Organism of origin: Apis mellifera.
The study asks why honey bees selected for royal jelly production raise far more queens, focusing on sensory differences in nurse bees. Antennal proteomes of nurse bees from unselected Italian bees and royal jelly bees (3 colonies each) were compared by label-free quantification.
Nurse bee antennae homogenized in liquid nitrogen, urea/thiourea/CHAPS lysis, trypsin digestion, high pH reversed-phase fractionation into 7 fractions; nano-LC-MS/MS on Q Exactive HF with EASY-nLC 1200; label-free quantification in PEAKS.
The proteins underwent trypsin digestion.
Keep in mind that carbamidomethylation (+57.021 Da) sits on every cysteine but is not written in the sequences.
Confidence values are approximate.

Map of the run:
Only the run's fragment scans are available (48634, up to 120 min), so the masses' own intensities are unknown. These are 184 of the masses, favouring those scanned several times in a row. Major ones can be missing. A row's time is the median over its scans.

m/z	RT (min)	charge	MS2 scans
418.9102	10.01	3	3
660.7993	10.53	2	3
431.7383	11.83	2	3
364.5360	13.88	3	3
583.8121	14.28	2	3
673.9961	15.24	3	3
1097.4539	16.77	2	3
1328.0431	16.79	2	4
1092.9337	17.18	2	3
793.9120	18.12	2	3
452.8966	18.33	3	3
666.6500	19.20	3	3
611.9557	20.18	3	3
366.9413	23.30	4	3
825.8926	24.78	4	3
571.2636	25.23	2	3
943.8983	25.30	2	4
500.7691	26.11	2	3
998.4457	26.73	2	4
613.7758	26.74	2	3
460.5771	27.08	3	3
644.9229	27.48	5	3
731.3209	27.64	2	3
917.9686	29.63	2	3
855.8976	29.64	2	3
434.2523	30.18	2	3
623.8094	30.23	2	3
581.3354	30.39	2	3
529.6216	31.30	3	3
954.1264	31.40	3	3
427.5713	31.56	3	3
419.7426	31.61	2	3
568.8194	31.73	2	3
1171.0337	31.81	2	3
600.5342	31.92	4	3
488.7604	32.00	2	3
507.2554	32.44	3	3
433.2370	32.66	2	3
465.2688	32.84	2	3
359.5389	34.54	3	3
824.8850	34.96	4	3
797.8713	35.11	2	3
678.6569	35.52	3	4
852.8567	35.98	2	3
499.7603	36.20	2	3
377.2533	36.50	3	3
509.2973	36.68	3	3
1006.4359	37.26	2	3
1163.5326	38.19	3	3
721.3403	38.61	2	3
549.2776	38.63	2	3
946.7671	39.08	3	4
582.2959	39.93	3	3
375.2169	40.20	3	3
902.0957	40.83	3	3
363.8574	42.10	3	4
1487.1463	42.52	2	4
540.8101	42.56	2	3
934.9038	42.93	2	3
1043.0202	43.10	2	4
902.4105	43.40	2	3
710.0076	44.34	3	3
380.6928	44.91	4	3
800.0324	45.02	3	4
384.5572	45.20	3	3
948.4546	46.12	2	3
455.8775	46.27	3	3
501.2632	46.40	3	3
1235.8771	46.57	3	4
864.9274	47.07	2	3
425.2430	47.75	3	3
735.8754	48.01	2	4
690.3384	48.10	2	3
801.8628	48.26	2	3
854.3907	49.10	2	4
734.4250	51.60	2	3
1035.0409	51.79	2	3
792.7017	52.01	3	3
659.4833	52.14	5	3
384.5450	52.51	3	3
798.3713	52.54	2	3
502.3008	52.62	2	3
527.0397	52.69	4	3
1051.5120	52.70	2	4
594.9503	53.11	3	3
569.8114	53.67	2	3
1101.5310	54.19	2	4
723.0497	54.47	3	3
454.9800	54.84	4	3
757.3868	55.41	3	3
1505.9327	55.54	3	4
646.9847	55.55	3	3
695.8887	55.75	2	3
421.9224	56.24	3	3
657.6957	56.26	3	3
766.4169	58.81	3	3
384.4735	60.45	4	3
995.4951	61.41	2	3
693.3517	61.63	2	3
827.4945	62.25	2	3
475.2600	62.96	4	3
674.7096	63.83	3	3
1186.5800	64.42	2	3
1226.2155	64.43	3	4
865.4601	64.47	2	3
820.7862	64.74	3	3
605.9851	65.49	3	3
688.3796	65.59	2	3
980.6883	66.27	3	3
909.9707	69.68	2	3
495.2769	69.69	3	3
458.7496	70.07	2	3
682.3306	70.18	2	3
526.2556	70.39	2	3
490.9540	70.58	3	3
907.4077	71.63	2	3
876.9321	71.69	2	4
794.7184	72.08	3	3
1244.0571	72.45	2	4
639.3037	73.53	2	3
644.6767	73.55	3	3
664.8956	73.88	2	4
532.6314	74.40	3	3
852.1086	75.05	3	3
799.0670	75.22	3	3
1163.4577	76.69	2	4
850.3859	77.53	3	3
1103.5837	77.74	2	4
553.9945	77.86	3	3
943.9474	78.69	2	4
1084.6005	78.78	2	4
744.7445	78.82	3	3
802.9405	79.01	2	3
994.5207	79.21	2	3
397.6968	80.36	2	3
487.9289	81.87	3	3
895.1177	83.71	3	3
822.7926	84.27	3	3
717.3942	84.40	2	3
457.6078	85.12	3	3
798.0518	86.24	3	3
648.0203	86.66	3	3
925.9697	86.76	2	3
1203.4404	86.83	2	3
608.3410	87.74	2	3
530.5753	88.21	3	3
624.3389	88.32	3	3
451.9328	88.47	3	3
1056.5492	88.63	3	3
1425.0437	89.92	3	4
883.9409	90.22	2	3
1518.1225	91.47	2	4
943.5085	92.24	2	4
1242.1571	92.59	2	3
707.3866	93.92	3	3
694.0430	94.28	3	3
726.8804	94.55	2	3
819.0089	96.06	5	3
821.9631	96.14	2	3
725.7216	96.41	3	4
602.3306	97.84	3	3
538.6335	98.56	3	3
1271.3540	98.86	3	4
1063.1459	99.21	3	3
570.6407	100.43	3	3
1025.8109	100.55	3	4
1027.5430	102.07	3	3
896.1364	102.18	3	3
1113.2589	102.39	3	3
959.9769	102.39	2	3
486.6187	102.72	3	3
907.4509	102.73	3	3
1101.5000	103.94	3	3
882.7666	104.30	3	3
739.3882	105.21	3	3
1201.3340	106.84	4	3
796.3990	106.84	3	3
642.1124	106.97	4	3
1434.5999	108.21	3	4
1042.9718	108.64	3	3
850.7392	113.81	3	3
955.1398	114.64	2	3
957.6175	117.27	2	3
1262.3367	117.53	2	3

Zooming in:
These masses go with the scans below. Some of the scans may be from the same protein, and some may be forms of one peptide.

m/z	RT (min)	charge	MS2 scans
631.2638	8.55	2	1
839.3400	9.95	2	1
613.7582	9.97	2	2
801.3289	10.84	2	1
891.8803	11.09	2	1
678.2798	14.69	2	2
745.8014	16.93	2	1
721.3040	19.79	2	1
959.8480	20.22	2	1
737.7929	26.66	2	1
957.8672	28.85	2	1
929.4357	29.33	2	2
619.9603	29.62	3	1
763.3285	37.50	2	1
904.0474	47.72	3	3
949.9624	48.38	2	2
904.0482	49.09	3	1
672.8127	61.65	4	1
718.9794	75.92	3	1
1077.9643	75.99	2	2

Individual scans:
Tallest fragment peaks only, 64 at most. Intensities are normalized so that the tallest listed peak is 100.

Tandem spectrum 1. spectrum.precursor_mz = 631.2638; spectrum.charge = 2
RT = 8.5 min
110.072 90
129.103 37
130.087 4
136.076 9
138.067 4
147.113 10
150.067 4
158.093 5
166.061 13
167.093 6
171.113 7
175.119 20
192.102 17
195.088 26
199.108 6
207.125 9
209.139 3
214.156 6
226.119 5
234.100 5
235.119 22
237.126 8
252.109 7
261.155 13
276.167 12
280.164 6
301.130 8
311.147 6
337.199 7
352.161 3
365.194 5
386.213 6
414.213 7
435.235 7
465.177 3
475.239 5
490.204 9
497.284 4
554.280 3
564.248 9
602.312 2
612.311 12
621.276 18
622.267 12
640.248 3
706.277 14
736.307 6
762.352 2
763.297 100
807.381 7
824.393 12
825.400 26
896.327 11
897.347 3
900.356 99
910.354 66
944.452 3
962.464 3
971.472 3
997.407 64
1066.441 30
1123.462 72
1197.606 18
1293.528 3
Peak annotations:
y1 +R: 175.119
y3 +PN: 386.213
y5 +CC: 706.277
y6 +G: 763.297
y7 +H: 900.356
y8 +P: 997.407
y1-NH3: 158.093
a2: 237.126
internal TP-CO: 171.113
internal TP: 199.108
internal PH-CO: 207.125
internal PH: 235.119
immonium H: 110.072
immonium Y: 136.076
Peptide: YTPHGCCPNR
Confidence in the match: 95%
Another precursor seems to contribute: HGGICDCQASR (2+, m/z 630.76): b2 195.088, b3 252.109, b4 365.194, y5 621.276, b6 640.248, y6 736.307, y9 1066.441, y10 1123.462

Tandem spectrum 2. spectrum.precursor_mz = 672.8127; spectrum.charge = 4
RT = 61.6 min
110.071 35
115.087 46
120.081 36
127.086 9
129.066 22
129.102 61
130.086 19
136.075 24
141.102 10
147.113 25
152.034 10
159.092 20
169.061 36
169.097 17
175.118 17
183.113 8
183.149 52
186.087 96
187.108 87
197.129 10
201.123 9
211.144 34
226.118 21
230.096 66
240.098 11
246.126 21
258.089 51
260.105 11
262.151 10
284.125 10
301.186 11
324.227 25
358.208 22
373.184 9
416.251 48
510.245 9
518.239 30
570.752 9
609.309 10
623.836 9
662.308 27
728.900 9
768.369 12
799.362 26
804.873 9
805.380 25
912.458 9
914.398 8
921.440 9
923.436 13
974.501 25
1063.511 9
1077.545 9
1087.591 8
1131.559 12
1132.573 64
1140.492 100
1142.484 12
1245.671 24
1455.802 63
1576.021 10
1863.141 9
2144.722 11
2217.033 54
Peak annotations:
y1 +K: 147.113
y3 +PG: 301.186
y4 +G: 358.208
y5 +C: 518.239
y10: 1140.492
y10^2: 570.752
y14^2: 804.873
y19: 2217.033
y1-H2O: 129.102
y1-NH3: 130.086
a2: 187.108
internal PQF: 373.184
internal PQFH: 510.245
immonium H: 110.071
immonium F: 120.081
immonium W: 159.092
Peptide: DVPCPQFHVGPWKPCDHLCGPGK
Confidence in the match: 90%

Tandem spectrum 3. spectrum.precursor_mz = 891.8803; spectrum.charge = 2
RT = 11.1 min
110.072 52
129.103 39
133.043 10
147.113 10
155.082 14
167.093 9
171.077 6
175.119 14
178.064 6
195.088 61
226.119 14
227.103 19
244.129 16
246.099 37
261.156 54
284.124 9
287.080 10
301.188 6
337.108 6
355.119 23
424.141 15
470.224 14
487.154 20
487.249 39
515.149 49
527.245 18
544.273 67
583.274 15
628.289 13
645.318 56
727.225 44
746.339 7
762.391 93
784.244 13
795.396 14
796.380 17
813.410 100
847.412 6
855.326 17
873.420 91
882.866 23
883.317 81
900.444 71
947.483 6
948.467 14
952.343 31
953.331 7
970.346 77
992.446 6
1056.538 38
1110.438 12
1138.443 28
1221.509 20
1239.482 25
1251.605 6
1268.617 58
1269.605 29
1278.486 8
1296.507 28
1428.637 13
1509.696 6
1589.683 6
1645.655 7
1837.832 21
Peak annotations:
y1 +K: 147.113
y2 +N: 261.156
y4 +PE: 487.249
y5 +G: 544.273
y6 +T: 645.318
y8 +PA: 813.410
y9 +S: 900.444
y11 +GV: 1056.538
y13 +PD: 1268.617
y14 +C: 1428.637
b2 +HG: 195.088
b3 +C: 355.119
b4 +C: 515.149
b6 +PD: 727.225
b7 +G: 784.244
b8 +V: 883.317
b9 +S: 970.346
b11 +PA: 1138.443
b12 +T: 1239.482
b13 +G: 1296.507
y1-H2O: 129.103
y2-NH3: 244.129
y4-NH3: 470.224
y5-NH3: 527.245
y6-NH3: 628.289
y8-H2O: 795.396
y8-NH3: 796.380
y13-NH3: 1251.605
b3-H2O: 337.108
b9-H2O: 952.343
b13-H2O: 1278.486
a2: 167.093
a4: 487.154
a8: 855.326
a11: 1110.438
p-H2O^2: 882.866
internal GP: 155.082
internal PE: 227.103
internal GPE: 284.124
immonium H: 110.072
immonium C(cam): 133.043
Peptide: HGCCPDGVSPATGPENK
Confidence in the match: 99%

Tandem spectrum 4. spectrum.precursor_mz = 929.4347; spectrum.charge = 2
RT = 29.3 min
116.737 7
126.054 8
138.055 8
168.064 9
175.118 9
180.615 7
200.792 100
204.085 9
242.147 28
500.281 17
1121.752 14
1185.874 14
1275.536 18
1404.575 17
Peak annotations:
y1 +R: 175.118
y4 +VPE: 500.281
y11: 1275.536
y12 +E: 1404.575
b2 +IQ: 242.147
Peptide: IQVLEDQACEGDVPER
Confidence in the match: 90%

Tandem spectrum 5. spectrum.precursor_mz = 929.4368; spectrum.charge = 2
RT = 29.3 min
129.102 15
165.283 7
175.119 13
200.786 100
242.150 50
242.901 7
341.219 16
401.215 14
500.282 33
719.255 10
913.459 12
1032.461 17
The same precursor as scan 4 and at about the same time. Recurring here: scan 4's b2, y1 and y4.
Peak annotations:
y1 +R: 175.119
y3 +PE: 401.215
y4 +V: 500.282
b2 +IQ: 242.150
b3 +V: 341.219
Peptide: IQVLEDQACEGDVPER
Confidence in the match: 90%

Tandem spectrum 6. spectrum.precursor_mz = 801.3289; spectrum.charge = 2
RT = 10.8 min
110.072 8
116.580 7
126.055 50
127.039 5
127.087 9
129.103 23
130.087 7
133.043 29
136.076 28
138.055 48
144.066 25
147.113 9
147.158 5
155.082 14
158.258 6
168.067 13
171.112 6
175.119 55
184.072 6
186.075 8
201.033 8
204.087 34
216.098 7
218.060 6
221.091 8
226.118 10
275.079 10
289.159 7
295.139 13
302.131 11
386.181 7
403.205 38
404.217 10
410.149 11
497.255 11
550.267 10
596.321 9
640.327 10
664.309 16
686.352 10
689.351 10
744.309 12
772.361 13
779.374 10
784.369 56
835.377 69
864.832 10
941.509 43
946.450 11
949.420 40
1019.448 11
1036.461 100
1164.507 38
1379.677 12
Peak annotations:
y1 +R: 175.119
y2 +N: 289.159
y3 +N: 403.205
y4 +F: 550.267
y5 +N: 664.309
y7 +GN: 835.377
y8 +N: 949.420
y9 +S: 1036.461
y10 +Q: 1164.507
b2 +YG: 221.091
y3-NH3: 386.181
y9-NH3: 1019.448
internal QS: 216.098
internal GC: 218.060
internal GGC: 275.079
immonium C(cam): 133.043
immonium Y: 136.076
Peptide: YGGCQSNGNNFNNR
Confidence in the match: 99%

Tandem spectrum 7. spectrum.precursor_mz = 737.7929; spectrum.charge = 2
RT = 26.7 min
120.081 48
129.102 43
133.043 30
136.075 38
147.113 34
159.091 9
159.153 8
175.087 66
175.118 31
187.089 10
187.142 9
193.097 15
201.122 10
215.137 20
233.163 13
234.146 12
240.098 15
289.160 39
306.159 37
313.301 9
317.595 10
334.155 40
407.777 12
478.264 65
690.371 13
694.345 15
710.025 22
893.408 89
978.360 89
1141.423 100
Peak annotations:
y1 +R: 175.118
y2 +N: 289.160
y9: 978.360
y10 +Y: 1141.423
b2 +FW: 334.155
a2: 306.159
immonium F: 120.081
immonium C(cam): 133.043
immonium Y: 136.075
immonium W: 159.091
Peptide: FWYGGCEGNDNR
Confidence in the match: 90%

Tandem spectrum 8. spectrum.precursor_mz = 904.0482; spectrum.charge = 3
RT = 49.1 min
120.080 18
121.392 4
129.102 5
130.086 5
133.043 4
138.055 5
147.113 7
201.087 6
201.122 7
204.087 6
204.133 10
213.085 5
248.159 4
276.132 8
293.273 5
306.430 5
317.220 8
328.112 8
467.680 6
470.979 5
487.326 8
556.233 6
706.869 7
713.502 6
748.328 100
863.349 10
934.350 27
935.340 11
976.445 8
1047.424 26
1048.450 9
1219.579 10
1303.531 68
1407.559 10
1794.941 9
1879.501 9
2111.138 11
Peak annotations:
y1 +K: 147.113
y2 +T: 248.159
y6: 748.328
y7 +D: 863.349
y8 +L: 976.445
y11 +PDD: 1303.531
b7: 934.350
b7^2: 467.680
b8 +L: 1047.424
b11 +CVT: 1407.559
y1-H2O: 129.102
y1-NH3: 130.086
internal VT: 201.122
internal PD: 213.085
internal PDD: 328.112
immonium C(cam): 133.043
Peptide: TREECEELCVTPDDLDPCDQTK
Confidence in the match: 90%

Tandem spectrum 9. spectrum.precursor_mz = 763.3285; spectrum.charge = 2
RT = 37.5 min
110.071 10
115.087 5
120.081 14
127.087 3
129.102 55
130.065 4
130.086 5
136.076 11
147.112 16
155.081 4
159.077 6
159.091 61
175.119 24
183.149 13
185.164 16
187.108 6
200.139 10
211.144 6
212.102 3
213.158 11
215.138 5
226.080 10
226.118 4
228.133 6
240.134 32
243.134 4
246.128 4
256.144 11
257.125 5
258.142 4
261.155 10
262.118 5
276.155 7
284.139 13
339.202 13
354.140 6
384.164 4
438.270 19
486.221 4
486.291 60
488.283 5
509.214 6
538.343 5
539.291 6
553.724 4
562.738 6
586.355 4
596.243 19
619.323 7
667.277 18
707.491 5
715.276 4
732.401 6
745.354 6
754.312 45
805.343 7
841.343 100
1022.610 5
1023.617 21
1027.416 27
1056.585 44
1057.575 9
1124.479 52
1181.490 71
Peak annotations:
y1 +R: 175.119
y4 +SCS: 509.214
y5 +S: 596.243
y6 +A: 667.277
y7 +S: 754.312
y8 +S: 841.343
y9 +W: 1027.416
y10 +P: 1124.479
y10^2: 562.738
y11 +G: 1181.490
b2 +GT: 159.077
b4-H2O: 384.164
internal GP-CO: 127.087
internal GP: 155.081
internal PW-CO: 256.144
internal PW: 284.139
immonium W: 159.091
Peptide: GTWGPWSSASSCSR
Confidence in the match: 99%
Another precursor seems to contribute: VLEKPNIIMGGINK (2+, m/z 763.44): y1 147.112, b2 213.158, y2 261.155, y5 488.283, y6 619.323, y7 732.401, y10 1056.585

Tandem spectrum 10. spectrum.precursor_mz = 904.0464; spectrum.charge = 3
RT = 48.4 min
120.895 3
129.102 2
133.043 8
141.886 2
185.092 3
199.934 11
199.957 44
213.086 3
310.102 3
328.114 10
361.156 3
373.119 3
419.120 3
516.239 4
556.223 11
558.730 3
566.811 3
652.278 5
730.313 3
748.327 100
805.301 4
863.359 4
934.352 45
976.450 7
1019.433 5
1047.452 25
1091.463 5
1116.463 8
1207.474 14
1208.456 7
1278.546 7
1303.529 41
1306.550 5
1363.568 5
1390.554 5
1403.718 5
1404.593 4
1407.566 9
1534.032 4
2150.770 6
Same precursor as scan 8. Recurring here: scan 8's b7, b11, y6, y7, y8 and y11.
Peak annotations:
y6: 748.327
y7 +D: 863.359
y8 +L: 976.450
y9 +D: 1091.463
y11 +PD: 1303.529
y11^2: 652.278
y12 +T: 1404.593
b4: 516.239
b6 +CE: 805.301
b7 +E: 934.352
b8 +L: 1047.452
b9 +C: 1207.474
b10 +V: 1306.550
b11 +T: 1407.566
y1-H2O: 129.102
y6-H2O: 730.313
b11-NH3: 1390.554
a10: 1278.546
internal PD-CO: 185.092
internal PD: 213.086
internal PDD: 328.114
internal CVT: 361.156
internal DPC: 373.119
internal EEC: 419.120
internal PDDLD: 556.223
immonium C(cam): 133.043
Peptide: TREECEELCVTPDDLDPCDQTK
Confidence in the match: 99%

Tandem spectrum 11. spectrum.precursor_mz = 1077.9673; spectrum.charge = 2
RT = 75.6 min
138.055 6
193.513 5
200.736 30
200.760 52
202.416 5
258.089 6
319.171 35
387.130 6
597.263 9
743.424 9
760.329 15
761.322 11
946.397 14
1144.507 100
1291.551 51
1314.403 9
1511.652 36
Peak annotations:
y3 +SGR: 319.171
y5 +YD: 597.263
y6 +Y: 760.329
y7 +W: 946.397
y9 +PT: 1144.507
y10 +F: 1291.551
y12 +GY: 1511.652
internal PC: 258.089
internal PCE: 387.130
Peptide: ISGPCEGYFPTWYYDSGR
Confidence in the match: 90%

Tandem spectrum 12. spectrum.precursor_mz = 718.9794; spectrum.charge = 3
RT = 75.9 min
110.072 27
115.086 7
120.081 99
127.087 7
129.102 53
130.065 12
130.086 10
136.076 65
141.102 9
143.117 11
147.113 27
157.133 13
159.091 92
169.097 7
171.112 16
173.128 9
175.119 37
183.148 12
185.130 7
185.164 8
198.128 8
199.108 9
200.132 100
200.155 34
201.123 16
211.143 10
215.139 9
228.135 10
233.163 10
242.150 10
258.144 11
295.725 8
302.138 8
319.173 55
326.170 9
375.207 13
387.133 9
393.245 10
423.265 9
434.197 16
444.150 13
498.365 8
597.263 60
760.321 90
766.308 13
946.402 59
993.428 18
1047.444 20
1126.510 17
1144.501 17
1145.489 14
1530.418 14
The same neutral mass as scan 11, in a different charge state and at about the same time. Shared peaks include scan 11's y3, y5, y6, y7 and y9.
Peak annotations:
y1 +R: 175.119
y3 +SG: 319.173
y4 +D: 434.197
y5 +Y: 597.263
y6 +Y: 760.321
y7 +W: 946.402
y8 +T: 1047.444
y9 +P: 1144.501
b2 +IS: 201.123
b3 +G: 258.144
a2: 173.128
internal PT-CO: 171.112
internal PT: 199.108
internal PCE: 387.133
internal GPCE: 444.150
immonium F: 120.081
immonium Y: 136.076
immonium W: 159.091
Peptide: ISGPCEGYFPTWYYDSGR
Confidence in the match: 99%

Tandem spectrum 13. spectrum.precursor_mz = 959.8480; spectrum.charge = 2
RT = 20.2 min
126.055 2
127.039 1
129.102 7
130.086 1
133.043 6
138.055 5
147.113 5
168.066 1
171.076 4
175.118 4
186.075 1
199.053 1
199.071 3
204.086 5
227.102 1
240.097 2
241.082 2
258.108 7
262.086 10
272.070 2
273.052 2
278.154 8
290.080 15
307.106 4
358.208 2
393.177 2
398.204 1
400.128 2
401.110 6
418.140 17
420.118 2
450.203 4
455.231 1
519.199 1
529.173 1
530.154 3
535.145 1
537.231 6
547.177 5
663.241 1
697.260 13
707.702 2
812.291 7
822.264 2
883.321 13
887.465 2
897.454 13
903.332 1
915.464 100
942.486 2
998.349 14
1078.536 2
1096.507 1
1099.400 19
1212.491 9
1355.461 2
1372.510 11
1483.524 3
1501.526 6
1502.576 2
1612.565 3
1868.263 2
Peak annotations:
y1 +K: 147.113
y2 +M: 278.154
y3 +D: 393.177
y4 +G: 450.203
y5 +S: 537.231
y6 +C: 697.260
y7 +D: 812.291
y8 +A: 883.321
y9 +D: 998.349
y10 +T: 1099.400
y11 +L: 1212.491
y12 +C: 1372.510
b2 +CE: 290.080
b3 +Q: 418.140
b4 +E: 547.177
y1-H2O: 129.102
y1-NH3: 130.086
y13-H2O: 1483.524
y14-NH3: 1612.565
b2-H2O: 272.070
b3-H2O: 400.128
b3-NH3: 401.110
b4-H2O: 529.173
b4-NH3: 530.154
b7-H2O: 903.332
a1: 133.043
a2: 262.086
internal EQ-H2O: 240.097
internal EQ: 258.108
internal DCSG: 420.118
Peptide: CEQECLTDADCSGDMK
Confidence in the match: 99%

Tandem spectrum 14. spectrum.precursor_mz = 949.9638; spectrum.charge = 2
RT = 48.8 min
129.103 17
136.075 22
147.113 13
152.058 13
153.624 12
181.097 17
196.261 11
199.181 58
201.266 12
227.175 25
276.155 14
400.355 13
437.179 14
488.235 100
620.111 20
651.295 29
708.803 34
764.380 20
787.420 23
Peak annotations:
y1 +K: 147.113
y2 +E: 276.155
y4 +PD: 488.235
y5 +Y: 651.295
y6 +I: 764.380
b2 +II: 227.175
y1-H2O: 129.103
a2: 199.181
immonium Y: 136.075
Peptide: IIYCATQDGIIYPDEK
Confidence in the match: 90%

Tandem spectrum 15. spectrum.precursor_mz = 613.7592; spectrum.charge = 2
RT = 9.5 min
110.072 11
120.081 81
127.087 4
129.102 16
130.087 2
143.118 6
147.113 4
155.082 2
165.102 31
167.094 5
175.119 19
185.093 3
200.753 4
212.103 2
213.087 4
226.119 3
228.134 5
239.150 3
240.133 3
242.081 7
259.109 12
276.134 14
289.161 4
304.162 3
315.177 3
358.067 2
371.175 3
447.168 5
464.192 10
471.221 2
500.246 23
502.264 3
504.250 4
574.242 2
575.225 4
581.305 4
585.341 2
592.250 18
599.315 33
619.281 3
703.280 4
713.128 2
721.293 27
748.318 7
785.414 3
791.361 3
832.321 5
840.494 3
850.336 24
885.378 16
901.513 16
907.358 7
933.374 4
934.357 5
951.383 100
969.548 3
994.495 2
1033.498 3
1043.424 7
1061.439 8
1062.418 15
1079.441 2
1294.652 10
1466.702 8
Peak annotations:
y1 +R: 175.119
y2 +E: 304.162
y3 +C: 464.192
y4 +Q: 592.250
y5 +E: 721.293
y6 +E: 850.336
y7 +T: 951.383
y8 +Q: 1079.441
b2 +FQ: 276.134
y3-NH3: 447.168
y4-H2O: 574.242
y4-NH3: 575.225
y5-H2O: 703.280
y6-H2O: 832.321
y7-H2O: 933.374
y7-NH3: 934.357
y8-H2O: 1061.439
y8-NH3: 1062.418
b2-NH3: 259.109
immonium F: 120.081
Peptide: FQTEEQCER
Confidence in the match: 99%

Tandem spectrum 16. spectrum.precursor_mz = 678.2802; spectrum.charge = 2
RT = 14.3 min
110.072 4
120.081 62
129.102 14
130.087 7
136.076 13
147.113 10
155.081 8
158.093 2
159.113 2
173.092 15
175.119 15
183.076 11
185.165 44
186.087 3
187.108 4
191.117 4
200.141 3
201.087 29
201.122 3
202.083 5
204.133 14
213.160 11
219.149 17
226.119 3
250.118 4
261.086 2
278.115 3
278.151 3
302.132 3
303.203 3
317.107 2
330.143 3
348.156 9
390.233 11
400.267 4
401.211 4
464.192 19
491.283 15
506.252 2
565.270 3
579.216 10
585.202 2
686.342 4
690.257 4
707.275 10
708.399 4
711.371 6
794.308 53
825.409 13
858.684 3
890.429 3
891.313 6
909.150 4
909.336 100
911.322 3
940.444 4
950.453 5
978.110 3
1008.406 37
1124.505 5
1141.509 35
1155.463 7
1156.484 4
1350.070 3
Peak annotations:
y1 +R: 175.119
y3 +CE: 464.192
y4 +D: 579.216
y5 +Q: 707.275
y6 +S: 794.308
y7 +D: 909.336
y8 +V: 1008.406
y9 +F: 1155.463
b2 +EA: 201.087
b3 +F: 348.156
y1-NH3: 158.093
y5-NH3: 690.257
b2-H2O: 183.076
b3-H2O: 330.143
a2: 173.092
internal VDS: 302.132
immonium F: 120.081
Peptide: EAFVDSQDCER
Confidence in the match: 99%
Another precursor seems to contribute: VISNDNGYTSVGK (2+, m/z 677.34): y1 147.113, y2 204.133, b2 213.160, y3 303.203, y4 390.233, y5 491.283, y7 711.371, y8 825.409, y11 1141.509

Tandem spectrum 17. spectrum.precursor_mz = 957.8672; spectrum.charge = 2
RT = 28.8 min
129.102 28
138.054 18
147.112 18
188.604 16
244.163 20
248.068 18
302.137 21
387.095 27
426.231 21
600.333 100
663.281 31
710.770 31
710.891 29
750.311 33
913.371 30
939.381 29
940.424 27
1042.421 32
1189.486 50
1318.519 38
Peak annotations:
y1 +K: 147.112
y6: 663.281
y7 +S: 750.311
y8 +Y: 913.371
y9 +E: 1042.421
y10 +F: 1189.486
y11 +E: 1318.519
y1-H2O: 129.102
Peptide: ADSCYEFEYSGCQGNK
Confidence in the match: 90%

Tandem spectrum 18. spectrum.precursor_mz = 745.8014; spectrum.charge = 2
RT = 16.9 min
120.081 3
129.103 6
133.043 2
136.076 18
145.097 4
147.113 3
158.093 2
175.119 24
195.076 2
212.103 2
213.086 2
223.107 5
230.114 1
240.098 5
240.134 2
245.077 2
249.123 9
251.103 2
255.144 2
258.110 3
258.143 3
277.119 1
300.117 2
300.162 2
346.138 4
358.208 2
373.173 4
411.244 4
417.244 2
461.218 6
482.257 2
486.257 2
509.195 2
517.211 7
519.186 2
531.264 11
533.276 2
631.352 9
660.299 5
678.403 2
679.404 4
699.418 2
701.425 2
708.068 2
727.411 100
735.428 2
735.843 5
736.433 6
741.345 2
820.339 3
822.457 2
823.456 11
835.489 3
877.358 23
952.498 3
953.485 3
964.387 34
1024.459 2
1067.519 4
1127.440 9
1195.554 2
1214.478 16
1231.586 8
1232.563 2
Peak annotations:
y1 +R: 175.119
y5: 531.264
y6 +E: 660.299
y7 +C: 820.339
y8 +G: 877.358
y9 +S: 964.387
y10 +Y: 1127.440
y11 +S: 1214.478
b2 +EF: 277.119
y1-NH3: 158.093
b3-H2O: 346.138
b4-H2O: 509.195
a2: 249.123
immonium F: 120.081
immonium C(cam): 133.043
immonium Y: 136.076
Peptide: EFSYSGCEGNANR
Confidence in the match: 99%

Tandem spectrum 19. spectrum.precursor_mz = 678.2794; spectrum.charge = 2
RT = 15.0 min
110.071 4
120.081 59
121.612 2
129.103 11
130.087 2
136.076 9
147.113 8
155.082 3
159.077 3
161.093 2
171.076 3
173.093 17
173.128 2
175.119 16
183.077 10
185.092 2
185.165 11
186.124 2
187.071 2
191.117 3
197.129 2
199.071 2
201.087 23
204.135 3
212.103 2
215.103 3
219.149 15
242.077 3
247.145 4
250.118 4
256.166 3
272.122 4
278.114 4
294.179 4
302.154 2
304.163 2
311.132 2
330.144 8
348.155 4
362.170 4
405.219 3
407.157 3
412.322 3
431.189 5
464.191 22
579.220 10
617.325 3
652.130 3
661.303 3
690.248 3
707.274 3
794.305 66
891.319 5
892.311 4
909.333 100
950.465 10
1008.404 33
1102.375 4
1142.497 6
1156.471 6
Same precursor as scan 16. Recurring here: that scan's b3, y1, y3, y4, y5, y6, y7 and y8.
Peak annotations:
y1 +R: 175.119
y2 +E: 304.163
y3 +C: 464.191
y4 +D: 579.220
y5 +Q: 707.274
y6 +S: 794.305
y7 +D: 909.333
y8 +V: 1008.404
b2 +EA: 201.087
b3 +F: 348.155
y5-NH3: 690.248
y7-H2O: 891.319
y7-NH3: 892.311
b2-H2O: 183.077
b3-H2O: 330.144
a2: 173.093
internal VD: 215.103
internal FV-CO: 219.149
internal FV: 247.145
internal FVD: 362.170
immonium F: 120.081
Peptide: EAFVDSQDCER
Confidence in the match: 99%

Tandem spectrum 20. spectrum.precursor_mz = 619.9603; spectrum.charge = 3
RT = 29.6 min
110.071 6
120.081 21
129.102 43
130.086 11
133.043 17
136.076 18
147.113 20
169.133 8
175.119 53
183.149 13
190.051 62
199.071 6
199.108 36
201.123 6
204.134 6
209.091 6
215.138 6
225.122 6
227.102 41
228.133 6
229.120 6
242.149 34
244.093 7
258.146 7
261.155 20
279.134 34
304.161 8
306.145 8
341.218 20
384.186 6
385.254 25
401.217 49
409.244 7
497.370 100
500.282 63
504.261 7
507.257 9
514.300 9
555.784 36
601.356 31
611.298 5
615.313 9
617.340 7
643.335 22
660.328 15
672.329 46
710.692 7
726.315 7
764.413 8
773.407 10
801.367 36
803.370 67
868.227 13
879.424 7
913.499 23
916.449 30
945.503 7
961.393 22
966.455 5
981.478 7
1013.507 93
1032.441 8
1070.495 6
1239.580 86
The same neutral mass as scan 5, at another charge and at about the same time. Shared peaks include scan 5's b2, b3, y1, y3 and y4.
Peak annotations:
y1 +R: 175.119
y2 +E: 304.161
y3 +P: 401.217
y4 +V: 500.282
y5 +D: 615.313
y6 +G: 672.329
y7 +E: 801.367
y9 +AC: 1032.441
b2 +IQ: 242.149
b3 +V: 341.218
y3-NH3: 384.186
b2-NH3: 225.122
immonium C(cam): 133.043
Peptide: IQVLEDQACEGDVPER
Confidence in the match: 99%

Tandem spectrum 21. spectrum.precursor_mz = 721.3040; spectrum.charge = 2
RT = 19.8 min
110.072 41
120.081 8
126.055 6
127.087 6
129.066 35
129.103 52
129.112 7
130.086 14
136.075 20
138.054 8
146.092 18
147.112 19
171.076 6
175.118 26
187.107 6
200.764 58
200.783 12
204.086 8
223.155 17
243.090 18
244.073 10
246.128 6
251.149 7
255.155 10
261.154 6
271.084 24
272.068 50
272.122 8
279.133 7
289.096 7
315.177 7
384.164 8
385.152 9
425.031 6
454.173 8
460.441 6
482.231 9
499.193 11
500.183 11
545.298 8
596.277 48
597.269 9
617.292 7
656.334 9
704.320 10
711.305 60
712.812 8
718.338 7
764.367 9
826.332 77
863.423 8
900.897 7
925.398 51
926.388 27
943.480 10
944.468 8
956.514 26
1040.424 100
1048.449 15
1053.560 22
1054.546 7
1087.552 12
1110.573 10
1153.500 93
Peak annotations:
y1 +R: 175.118
y4 +GYS: 482.231
y5 +N: 596.277
y6 +D: 711.305
y7 +D: 826.332
y8 +V: 925.398
y9 +D: 1040.424
y10 +L: 1153.500
b2 +QC: 289.096
b2-H2O: 271.084
b2-NH3: 272.068
b3-NH3: 385.152
b4-H2O: 499.193
b4-NH3: 500.183
immonium R: 129.112
immonium Y: 136.075
Peptide: QCLDVDDNGYSR
Confidence in the match: 99%

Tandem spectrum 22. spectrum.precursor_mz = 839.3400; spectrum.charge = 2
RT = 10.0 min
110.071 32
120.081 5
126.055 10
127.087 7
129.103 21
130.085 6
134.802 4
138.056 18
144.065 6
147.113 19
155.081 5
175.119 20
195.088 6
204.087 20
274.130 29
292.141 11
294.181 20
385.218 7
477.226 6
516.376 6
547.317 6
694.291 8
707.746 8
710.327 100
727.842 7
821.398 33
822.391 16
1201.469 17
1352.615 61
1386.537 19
Peak annotations:
y1 +K: 147.113
y2 +F: 294.181
y10: 1201.469
y12 +GQ: 1386.537
b2 +GP: 155.081
b3 +H: 292.141
b5 +GQ: 477.226
y1-H2O: 129.103
y1-NH3: 130.085
b3-H2O: 274.130
a2: 127.087
immonium H: 110.071
immonium F: 120.081
Peptide: GPHGQGCGCENTEFK
Confidence in the match: 90%

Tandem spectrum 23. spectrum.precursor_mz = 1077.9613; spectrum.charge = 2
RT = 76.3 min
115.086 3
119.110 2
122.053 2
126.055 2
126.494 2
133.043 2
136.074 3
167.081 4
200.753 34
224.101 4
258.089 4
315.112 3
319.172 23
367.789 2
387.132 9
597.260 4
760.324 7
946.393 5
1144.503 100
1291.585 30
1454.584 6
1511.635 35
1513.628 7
The same neutral mass as scan 12, in a different charge state and at about the same time. Recurring here: scan 12's y3, y5, y6 and y9.
Peak annotations:
y3 +SGR: 319.172
y5 +YD: 597.260
y6 +Y: 760.324
y9 +PTW: 1144.503
internal PC: 258.089
internal GPC: 315.112
internal PCE: 387.132
immonium C(cam): 133.043
immonium Y: 136.074
Peptide: ISGPCEGYFPTWYYDSGR
Confidence in the match: 90%

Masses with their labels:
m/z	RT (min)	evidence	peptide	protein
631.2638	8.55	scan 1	YTPHGCCPNR	Papilin isoform X2 (A0A7M7GU10)
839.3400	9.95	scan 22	GPHGQGCGCENTEFK	Papilin isoform X2 (A0A7M7GU10)
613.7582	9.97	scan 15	FQTEEQCER	Papilin isoform X2 (A0A7M7GU10)
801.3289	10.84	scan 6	YGGCQSNGNNFNNR	Papilin isoform X2 (A0A7M7GU10)
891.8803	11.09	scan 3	HGCCPDGVSPATGPENK	Papilin isoform X2 (A0A7M7GU10)
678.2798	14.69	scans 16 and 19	EAFVDSQDCER	Papilin isoform X2 (A0A7M7GU10)
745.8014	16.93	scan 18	EFSYSGCEGNANR	Papilin isoform X2 (A0A7M7GU10)
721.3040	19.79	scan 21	QCLDVDDNGYSR	Papilin isoform X2 (A0A7M7GU10)
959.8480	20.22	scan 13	CEQECLTDADCSGDMK	Papilin isoform X2 (A0A7M7GU10)
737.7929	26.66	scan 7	FWYGGCEGNDNR	Papilin isoform X2 (A0A7M7GU10)
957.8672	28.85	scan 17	ADSCYEFEYSGCQGNK	Papilin isoform X2 (A0A7M7GU10)
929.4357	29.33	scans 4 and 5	IQVLEDQACEGDVPER	Papilin isoform X2 (A0A7M7GU10)
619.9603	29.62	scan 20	IQVLEDQACEGDVPER	Papilin isoform X2 (A0A7M7GU10)
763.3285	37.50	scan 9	GTWGPWSSASSCSR	Papilin isoform X2 (A0A7M7GU10)
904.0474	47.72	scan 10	TREECEELCVTPDDLDPCDQTK	Papilin isoform X2 (A0A7M7GU10)
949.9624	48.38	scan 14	IIYCATQDGIIYPDEK	Papilin isoform X2 (A0A7M7GU10)
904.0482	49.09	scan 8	TREECEELCVTPDDLDPCDQTK	Papilin isoform X2 (A0A7M7GU10)
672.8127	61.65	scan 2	DVPCPQFHVGPWKPCDHLCGPGK	Papilin isoform X2 (A0A7M7GU10)
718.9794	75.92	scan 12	ISGPCEGYFPTWYYDSGR	Papilin isoform X2 (A0A7M7GU10)
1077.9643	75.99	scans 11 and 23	ISGPCEGYFPTWYYDSGR	Papilin isoform X2 (A0A7M7GU10)

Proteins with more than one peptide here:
- Scans 1, 2, 3, 4, 5, 6, 7, 8, 9, 10, 11, 12, 13, 14, 15, 16, 17, 18, 19, 20, 21, 22 and 23: 17 peptides of Papilin isoform X2 (LOC413021, A0A7M7GU10). These scans cover residues 61-74, 86-97, 462-484, 499-514, 548-563, 1261-1277, 1515-1524, 1555-1569, 1650-1661, 1686-1703, 1723-1744, 2019-2032, 2068-2083, 2166-2174, 2212-2224, 2343-2353 and 2406-2421 of its 2877 residues.